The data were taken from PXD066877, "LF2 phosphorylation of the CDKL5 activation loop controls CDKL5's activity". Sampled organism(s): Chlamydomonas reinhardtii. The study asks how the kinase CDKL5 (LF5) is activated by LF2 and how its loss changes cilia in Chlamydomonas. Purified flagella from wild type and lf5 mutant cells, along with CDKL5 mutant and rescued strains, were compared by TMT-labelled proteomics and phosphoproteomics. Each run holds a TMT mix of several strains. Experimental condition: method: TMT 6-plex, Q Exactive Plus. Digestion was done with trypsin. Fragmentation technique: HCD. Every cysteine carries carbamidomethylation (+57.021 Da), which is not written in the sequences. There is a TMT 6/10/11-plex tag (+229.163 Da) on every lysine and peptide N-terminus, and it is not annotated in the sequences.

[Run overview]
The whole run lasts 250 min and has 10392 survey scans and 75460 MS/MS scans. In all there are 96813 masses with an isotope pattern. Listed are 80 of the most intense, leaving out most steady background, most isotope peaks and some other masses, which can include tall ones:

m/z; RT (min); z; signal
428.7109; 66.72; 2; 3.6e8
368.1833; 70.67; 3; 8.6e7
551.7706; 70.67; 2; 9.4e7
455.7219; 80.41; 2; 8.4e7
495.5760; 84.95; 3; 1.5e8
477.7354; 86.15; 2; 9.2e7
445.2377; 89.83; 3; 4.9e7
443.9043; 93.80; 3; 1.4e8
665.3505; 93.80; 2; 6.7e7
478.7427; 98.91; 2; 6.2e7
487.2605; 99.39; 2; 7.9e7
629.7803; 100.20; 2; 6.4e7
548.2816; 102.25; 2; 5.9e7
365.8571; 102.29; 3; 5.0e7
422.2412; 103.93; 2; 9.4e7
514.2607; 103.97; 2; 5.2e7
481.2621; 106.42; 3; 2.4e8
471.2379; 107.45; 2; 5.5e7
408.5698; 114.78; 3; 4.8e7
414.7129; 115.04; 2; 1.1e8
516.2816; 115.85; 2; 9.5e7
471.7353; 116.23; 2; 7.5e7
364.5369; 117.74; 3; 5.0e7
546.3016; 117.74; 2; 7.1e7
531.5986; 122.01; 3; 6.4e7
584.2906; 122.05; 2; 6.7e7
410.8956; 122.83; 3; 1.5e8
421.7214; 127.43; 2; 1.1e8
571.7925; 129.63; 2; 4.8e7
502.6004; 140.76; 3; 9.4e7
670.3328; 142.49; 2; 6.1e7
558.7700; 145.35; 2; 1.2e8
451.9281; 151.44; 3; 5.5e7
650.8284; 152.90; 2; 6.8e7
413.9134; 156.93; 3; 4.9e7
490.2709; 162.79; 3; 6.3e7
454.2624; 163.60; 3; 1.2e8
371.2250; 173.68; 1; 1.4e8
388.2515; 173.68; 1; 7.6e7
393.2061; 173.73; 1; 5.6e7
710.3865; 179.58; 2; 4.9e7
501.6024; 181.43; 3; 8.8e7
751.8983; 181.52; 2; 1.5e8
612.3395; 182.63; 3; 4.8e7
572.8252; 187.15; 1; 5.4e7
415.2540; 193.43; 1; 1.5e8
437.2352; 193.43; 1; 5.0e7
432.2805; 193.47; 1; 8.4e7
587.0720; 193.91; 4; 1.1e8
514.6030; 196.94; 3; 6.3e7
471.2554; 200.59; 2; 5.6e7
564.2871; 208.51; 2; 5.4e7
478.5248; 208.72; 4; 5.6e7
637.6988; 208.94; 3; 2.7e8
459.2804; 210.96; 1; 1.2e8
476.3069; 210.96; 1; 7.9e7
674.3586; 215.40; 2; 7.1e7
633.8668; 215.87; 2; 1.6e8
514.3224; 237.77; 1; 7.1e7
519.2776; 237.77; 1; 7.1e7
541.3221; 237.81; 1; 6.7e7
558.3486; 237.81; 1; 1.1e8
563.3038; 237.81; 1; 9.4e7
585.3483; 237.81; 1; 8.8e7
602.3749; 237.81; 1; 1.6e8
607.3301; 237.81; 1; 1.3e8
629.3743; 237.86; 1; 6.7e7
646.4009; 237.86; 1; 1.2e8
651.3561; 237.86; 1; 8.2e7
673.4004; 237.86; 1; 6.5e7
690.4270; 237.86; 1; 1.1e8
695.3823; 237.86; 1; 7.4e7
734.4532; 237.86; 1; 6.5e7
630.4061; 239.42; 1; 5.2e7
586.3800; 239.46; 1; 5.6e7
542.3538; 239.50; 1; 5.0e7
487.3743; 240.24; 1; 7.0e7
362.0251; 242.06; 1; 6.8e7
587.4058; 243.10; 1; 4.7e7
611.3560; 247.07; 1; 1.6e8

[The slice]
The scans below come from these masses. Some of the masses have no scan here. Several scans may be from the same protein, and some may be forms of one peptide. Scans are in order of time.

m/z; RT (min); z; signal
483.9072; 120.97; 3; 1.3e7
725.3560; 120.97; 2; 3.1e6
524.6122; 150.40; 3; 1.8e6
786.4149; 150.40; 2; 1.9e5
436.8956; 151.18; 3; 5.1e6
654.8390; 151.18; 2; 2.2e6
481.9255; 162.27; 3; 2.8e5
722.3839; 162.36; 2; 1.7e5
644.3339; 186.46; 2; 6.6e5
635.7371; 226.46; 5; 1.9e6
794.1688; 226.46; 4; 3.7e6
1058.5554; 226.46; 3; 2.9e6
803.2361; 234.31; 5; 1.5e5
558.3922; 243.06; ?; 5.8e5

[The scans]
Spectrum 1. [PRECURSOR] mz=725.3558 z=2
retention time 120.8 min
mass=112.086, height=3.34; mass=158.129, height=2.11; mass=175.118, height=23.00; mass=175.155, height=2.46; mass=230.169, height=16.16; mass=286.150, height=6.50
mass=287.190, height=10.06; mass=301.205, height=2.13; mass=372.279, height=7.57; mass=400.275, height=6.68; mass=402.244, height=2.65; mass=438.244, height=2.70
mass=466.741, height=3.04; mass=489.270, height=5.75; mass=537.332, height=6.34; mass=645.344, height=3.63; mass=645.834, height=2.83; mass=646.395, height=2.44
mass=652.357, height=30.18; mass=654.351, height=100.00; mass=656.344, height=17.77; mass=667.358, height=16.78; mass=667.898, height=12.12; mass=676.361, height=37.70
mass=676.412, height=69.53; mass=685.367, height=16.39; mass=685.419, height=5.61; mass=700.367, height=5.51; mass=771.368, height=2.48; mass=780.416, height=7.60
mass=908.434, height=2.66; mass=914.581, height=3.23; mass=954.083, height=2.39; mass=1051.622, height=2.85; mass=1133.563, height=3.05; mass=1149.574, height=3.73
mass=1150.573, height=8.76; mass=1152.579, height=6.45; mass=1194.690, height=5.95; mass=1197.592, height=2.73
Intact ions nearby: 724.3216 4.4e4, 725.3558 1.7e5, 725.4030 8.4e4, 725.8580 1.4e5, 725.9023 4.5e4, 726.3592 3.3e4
Proposed peptide: GLHDQT[Phospho]SVQR [0.85] or GLHDQTS[Phospho]VQR [0.15]
Peak annotations, assuming the first:
imm(R-NH3) 112.09
y1 175.12
intact tag 230.17
y2-NH3 286.15
b1 287.19
a2 372.28
b2 400.28
y3 402.24
b3 537.33
b4 652.36
precursor-H3PO4^2+ 676.36
y6-H3PO4 700.37
b5 780.42

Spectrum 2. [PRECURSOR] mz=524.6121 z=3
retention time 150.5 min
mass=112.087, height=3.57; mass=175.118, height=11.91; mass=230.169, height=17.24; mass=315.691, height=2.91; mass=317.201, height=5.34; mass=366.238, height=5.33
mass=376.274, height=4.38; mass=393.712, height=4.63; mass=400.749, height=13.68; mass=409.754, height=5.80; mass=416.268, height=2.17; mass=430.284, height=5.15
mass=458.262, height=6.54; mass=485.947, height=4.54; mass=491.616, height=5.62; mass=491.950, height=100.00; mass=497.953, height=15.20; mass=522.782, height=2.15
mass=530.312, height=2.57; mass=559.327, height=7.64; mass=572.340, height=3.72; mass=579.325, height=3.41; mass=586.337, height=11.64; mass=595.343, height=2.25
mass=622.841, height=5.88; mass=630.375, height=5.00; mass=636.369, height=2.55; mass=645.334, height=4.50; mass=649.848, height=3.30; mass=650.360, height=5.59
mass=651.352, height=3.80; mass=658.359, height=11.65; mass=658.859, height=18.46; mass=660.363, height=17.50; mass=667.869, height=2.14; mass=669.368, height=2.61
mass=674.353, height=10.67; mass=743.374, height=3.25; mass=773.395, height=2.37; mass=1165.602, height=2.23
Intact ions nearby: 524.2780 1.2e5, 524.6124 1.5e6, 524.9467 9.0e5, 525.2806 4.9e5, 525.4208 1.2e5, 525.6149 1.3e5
Proposed peptide: SLEDS[Phospho]AKQR [0.99]
Peak annotations:
imm(R-NH3) 112.09
y1 175.12
intact tag 230.17
b1 317.20
y4^2+ 366.24
y5-H3PO4^2+ 400.75
b2 430.28
y6-H3PO4^2+ 458.26
precursor-H3PO4^3+ 491.95
y7-H3PO4^2+ 522.78
b3 559.33
y8-H3PO4^2+ 579.33
b7-H3PO4^2+ 586.34
b8-H3PO4^2+ 650.36
b4 674.35
b5-H3PO4 743.37

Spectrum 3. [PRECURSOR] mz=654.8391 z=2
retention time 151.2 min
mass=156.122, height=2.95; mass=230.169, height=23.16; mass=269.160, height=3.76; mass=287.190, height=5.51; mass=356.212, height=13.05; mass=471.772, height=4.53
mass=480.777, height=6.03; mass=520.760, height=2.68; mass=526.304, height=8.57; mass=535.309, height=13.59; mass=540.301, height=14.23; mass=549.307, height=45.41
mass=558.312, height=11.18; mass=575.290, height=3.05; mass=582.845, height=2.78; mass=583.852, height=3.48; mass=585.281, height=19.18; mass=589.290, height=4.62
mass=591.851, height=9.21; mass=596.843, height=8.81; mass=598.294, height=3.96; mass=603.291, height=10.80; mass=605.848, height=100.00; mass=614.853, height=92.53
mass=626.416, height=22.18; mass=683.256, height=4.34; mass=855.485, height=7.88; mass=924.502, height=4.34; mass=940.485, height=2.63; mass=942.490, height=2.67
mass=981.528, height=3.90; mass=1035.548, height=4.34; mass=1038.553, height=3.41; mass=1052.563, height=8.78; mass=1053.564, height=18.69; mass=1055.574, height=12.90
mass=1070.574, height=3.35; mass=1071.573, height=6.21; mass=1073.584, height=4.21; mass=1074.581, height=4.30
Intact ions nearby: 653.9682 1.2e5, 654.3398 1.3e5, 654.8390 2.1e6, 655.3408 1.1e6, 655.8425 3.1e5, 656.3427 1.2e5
Proposed peptide: GS[Phospho]GGDKHL [0.99]
Peak annotations:
intact tag 230.17
y2 269.16
b1 287.19
b2-H3PO4 356.21
b6-H3PO4^2+ 471.77
b6^2+ 520.76
b7-H3PO4^2+ 540.30
b5-H3PO4 585.28
b7^2+ 589.29
precursor-H3PO4^2+ 605.85
y3 626.42
b5 683.26
y6 855.49
y7-H3PO4 924.50

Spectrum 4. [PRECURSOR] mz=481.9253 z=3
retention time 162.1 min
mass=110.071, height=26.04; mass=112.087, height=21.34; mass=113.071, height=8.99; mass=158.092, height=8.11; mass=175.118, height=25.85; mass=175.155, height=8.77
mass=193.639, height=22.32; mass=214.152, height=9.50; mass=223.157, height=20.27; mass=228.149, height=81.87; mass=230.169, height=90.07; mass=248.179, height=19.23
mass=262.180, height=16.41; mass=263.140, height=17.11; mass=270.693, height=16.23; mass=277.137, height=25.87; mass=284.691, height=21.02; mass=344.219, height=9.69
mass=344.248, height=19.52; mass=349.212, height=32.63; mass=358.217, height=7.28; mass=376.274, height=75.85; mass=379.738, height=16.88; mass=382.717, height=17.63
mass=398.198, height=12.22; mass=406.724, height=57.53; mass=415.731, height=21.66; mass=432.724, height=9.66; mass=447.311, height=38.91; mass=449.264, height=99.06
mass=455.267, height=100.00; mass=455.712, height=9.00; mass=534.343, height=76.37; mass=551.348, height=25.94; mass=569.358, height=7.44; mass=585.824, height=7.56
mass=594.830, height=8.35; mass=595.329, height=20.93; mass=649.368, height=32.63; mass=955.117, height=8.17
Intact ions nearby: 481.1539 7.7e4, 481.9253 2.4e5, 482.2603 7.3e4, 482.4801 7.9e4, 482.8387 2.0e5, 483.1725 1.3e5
Proposed peptide: RS[Phospho]LEDSAK [0.99]
Peak annotations:
imm(R-NH3) 112.09
b1^2+ 193.64
b2-H3PO4^2+ 228.15
intact tag 230.17
b2^2+ 277.14
b3-H3PO4^2+ 284.69
b4-H3PO4^2+ 349.21
y1 376.27
b4^2+ 398.20
b5-H3PO4^2+ 406.72
y2 447.31
precursor-H3PO4^3+ 449.26
b5^2+ 455.71
y3 534.34
y4 649.37

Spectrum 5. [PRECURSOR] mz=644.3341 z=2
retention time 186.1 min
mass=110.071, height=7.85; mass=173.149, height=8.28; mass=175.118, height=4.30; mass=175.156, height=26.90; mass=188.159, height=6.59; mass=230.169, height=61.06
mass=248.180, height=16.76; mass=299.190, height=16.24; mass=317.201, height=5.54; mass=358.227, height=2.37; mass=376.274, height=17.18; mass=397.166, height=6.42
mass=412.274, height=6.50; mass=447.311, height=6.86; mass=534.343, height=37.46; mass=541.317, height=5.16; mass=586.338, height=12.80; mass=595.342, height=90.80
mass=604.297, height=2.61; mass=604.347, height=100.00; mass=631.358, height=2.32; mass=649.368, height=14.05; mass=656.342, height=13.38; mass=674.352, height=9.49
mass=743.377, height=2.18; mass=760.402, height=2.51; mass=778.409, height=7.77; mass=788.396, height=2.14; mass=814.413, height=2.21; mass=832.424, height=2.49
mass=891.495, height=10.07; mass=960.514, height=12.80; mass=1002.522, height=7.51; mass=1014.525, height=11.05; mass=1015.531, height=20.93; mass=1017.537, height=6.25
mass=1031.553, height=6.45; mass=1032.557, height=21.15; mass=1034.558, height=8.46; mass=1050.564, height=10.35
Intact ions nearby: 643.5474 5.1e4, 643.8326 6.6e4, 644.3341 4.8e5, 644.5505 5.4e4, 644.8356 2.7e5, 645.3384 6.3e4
Relative to scan 4, the neutral mass is about 156.10 Da lighter. Shared peaks include scan 4's y1, y2, y3 and y4.
Proposed peptide: S[Phospho]LEDSAK [0.99]
Peak annotations:
intact tag 230.17
y1 376.27
b1 397.17
b2-H3PO4 412.27
y2 447.31
y3 534.34
b3-H3PO4 541.32
precursor-H3PO4^2+ 595.34
y4-H2O 631.36
y4 649.37
b4-H3PO4 656.34
b5-H3PO4 743.38
y5-H2O 760.40
y5 778.41
b6-H3PO4 814.41
y6 891.50

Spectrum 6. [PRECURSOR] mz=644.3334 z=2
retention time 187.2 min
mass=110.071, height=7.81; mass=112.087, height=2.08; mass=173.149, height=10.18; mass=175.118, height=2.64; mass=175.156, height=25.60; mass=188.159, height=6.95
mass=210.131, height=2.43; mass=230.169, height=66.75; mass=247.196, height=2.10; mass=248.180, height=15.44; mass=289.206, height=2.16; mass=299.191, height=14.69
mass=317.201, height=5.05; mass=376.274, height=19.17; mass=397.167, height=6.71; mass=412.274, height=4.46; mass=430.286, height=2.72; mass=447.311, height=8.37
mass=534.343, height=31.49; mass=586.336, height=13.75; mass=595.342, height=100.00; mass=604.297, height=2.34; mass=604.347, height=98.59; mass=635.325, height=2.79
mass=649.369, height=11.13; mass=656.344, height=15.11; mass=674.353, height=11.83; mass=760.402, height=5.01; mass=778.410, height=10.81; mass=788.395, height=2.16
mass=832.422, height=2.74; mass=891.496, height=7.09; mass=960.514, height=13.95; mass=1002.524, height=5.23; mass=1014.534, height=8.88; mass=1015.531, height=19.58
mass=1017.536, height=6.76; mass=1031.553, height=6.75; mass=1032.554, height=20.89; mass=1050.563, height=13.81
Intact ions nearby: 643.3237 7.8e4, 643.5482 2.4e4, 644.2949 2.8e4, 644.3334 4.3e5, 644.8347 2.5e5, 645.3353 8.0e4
Same precursor as scan 5. Recurring here: scan 5's b1, y1, y2, y3, y4, y5 and y6.
Proposed peptide: S[Phospho]LEDSAK [0.98]
Peak annotations:
intact tag 230.17
y1 376.27
b1 397.17
b2-H3PO4 412.27
y2-NH3 430.29
y2 447.31
y3 534.34
precursor-H3PO4^2+ 595.34
precursor-H2O^2+ 635.33
y4 649.37
b4-H3PO4 656.34
y5-H2O 760.40
y5 778.41
y6 891.50

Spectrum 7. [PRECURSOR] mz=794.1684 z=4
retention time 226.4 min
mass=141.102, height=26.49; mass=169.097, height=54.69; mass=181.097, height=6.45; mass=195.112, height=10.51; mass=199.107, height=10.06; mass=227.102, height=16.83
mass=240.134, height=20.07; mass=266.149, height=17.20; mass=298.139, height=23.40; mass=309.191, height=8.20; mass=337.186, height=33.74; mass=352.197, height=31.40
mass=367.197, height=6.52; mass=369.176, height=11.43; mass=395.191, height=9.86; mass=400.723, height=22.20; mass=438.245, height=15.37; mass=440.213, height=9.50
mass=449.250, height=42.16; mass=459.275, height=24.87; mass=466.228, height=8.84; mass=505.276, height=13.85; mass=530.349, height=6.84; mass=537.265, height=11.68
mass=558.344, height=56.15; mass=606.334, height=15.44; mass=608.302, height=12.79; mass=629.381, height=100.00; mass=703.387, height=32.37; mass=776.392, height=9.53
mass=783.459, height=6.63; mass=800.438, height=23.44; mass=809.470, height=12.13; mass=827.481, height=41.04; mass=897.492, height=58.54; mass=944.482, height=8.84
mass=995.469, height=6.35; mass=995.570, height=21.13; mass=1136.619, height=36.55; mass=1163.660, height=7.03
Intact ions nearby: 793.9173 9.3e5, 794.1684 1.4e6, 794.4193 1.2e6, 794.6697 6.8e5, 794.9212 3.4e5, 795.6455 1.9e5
Proposed peptide: ASAVAPTPAPAPAPAPEAAAPAAPPPPAPPS[Phospho]R at M+1 [0.90]
Peak annotations:
internal AP-CO 141.10
internal AP 169.10
internal PT-H2O 181.10
internal PP 195.11
internal PT 199.11
internal PE 227.10
internal APA 240.13
internal PAP 266.15
internal APE 298.14
internal PAPA 337.19
y7-H3PO4^2+ 352.20
internal APTP 367.20
internal APEA 369.18
internal PAPE 395.19
y8-H3PO4^2+ 400.72
y4-H3PO4 438.25
internal PEAAA 440.21
y9-H3PO4^2+ 449.25
b3 459.28
internal PAPEA 466.23
internal PAPAPA 505.28
a4 530.35
internal PAPEAA 537.27
b4 558.34
y6-H3PO4 606.33
b5 629.38
y7-H3PO4 703.39
y8-H3PO4 800.44
b7-H2O 809.47
b7 827.48
y9-H3PO4 897.49
y9 995.47
b9 995.57
y12-H3PO4 1136.62
b11 1163.66

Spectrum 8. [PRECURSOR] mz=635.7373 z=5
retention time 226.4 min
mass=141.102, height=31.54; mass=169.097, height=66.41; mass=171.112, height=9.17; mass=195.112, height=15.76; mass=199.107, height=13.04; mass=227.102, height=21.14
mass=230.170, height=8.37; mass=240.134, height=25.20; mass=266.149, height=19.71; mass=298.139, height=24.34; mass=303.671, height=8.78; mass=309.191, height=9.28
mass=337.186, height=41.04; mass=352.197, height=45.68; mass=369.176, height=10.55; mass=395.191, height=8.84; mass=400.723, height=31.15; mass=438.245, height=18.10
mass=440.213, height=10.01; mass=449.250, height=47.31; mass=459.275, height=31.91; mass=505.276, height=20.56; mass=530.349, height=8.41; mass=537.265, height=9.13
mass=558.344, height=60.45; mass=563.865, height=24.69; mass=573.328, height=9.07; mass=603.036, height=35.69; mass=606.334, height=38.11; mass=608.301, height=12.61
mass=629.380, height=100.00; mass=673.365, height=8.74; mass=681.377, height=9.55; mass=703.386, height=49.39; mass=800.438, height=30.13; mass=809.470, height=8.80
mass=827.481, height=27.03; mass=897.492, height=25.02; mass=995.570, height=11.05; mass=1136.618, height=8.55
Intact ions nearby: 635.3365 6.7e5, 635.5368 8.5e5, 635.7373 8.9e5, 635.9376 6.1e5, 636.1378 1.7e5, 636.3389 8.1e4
Proposed peptide: ASAVAPTPAPAPAPAPEAAAPAAPPPPAPPS[Phospho]R at M+2 [0.90]
Peak annotations:
internal AP-CO 141.10
internal AP 169.10
internal AV 171.11
internal PP 195.11
internal PT 199.11
internal PE 227.10
intact tag 230.17
internal APA 240.13
internal PAP 266.15
internal APE 298.14
y6-H3PO4^2+ 303.67
internal PAPA 337.19
y7-H3PO4^2+ 352.20
internal APEA 369.18
internal PAPE 395.19
y8-H3PO4^2+ 400.72
y4-H3PO4 438.25
internal PEAAA 440.21
y9-H3PO4^2+ 449.25
b3 459.28
internal PAPAPA 505.28
a4 530.35
internal PAPEAA 537.27
b4 558.34
y6-H3PO4 606.33
b5 629.38
y7-H3PO4 703.39
y8-H3PO4 800.44
b7-H2O 809.47
b7 827.48
y9-H3PO4 897.49
b9 995.57
y12-H3PO4 1136.62

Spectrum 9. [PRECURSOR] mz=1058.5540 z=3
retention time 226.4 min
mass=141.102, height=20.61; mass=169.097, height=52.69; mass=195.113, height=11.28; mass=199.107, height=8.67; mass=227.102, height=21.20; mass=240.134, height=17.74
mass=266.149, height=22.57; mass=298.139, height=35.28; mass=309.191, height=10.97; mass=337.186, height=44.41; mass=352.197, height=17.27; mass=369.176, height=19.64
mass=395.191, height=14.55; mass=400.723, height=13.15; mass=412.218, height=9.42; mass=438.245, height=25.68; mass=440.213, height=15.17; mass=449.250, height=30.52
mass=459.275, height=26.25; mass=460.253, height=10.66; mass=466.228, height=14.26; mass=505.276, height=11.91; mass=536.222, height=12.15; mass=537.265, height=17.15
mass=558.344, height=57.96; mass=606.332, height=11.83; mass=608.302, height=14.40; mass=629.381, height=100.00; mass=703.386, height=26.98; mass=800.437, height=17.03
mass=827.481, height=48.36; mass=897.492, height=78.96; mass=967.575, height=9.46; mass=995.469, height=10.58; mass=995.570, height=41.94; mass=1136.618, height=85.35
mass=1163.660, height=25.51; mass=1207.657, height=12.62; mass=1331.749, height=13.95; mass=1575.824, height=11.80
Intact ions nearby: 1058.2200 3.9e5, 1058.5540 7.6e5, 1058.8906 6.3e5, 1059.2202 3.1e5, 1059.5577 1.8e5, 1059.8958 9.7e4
Proposed peptide: ASAVAPTPAPAPAPAPEAAAPAAPPPPAPPS[Phospho]R at M+1 [0.90]
Peak annotations:
internal AP-CO 141.10
internal AP 169.10
internal PP 195.11
internal PT 199.11
internal PE 227.10
internal APA 240.13
internal PAP 266.15
internal APE 298.14
internal PAPA 337.19
y7-H3PO4^2+ 352.20
internal APEA 369.18
internal PAPE 395.19
y8-H3PO4^2+ 400.72
y4-H3PO4 438.25
internal PEAAA 440.21
y9-H3PO4^2+ 449.25
b3 459.28
internal PPPPA 460.25
internal PAPEA 466.23
internal PAPAPA 505.28
y4 536.22
internal PAPEAA 537.27
b4 558.34
y6-H3PO4 606.33
b5 629.38
y7-H3PO4 703.39
y8-H3PO4 800.44
b7 827.48
y9-H3PO4 897.49
a9 967.58
y9 995.47
b9 995.57
y12-H3PO4 1136.62
b11 1163.66
y13-H3PO4 1207.66
b13 1331.75
y17-H3PO4 1575.82

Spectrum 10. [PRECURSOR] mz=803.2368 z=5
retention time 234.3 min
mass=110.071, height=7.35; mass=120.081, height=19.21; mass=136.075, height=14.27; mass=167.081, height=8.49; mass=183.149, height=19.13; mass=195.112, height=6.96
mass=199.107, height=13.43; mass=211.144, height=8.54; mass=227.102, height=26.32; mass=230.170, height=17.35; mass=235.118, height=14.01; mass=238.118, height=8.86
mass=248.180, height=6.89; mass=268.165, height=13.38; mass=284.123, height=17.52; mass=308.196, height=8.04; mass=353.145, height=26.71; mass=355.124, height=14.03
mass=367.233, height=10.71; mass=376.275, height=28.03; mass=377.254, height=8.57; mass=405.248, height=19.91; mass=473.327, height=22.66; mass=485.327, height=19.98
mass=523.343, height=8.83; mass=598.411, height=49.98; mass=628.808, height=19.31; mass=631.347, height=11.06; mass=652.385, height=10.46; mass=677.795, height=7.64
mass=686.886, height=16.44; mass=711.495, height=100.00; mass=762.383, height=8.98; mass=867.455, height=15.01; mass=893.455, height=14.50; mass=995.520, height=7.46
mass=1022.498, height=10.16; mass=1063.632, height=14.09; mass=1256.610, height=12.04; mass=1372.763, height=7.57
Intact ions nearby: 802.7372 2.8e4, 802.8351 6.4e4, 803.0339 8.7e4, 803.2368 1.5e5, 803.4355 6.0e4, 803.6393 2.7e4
Proposed peptide: not identified

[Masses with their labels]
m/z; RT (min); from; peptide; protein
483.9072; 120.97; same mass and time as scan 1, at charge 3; GLHDQT[Phospho]SVQR (site uncertain); Protein kinase domain-containing protein (A0A2K3E4T2)
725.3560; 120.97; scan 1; GLHDQT[Phospho]SVQR (site uncertain); Protein kinase domain-containing protein (A0A2K3E4T2)
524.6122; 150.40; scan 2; SLEDS[Phospho]AKQR; Protein kinase domain-containing protein (A0A2K3E4T2)
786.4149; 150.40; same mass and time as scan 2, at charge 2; SLEDS[Phospho]AKQR; Protein kinase domain-containing protein (A0A2K3E4T2)
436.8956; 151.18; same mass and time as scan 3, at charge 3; GS[Phospho]GGDKHL; Protein kinase domain-containing protein (A0A2K3E4T2)
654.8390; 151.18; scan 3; GS[Phospho]GGDKHL; Protein kinase domain-containing protein (A0A2K3E4T2)
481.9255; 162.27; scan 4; RS[Phospho]LEDSAK; Protein kinase domain-containing protein (A0A2K3E4T2)
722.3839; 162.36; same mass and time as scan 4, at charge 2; RS[Phospho]LEDSAK; Protein kinase domain-containing protein (A0A2K3E4T2)
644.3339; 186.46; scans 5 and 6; S[Phospho]LEDSAK; Protein kinase domain-containing protein (A0A2K3E4T2)
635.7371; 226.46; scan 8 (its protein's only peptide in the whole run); ASAVAPTPAPAPAPAPEAAAPAAPPPPAPPS[Phospho]R at M+2; AAA+ ATPase domain-containing protein (A0A2K3CS49) (rests on one peptide)
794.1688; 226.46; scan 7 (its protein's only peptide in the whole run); ASAVAPTPAPAPAPAPEAAAPAAPPPPAPPS[Phospho]R at M+1; AAA+ ATPase domain-containing protein (A0A2K3CS49) (rests on one peptide)
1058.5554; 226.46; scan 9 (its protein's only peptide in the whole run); ASAVAPTPAPAPAPAPEAAAPAAPPPPAPPS[Phospho]R at M+1; AAA+ ATPase domain-containing protein (A0A2K3CS49) (rests on one peptide)
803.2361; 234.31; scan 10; unknown; -
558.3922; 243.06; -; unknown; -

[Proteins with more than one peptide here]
- Scans 1, 2, 3, 4, 5 and 6: 5 peptides of Protein kinase domain-containing protein (CHLRE_01g002550v5, A0A2K3E4T2). These scans cover residues 36-45, 51-60 and 386-393 of its 393 residues.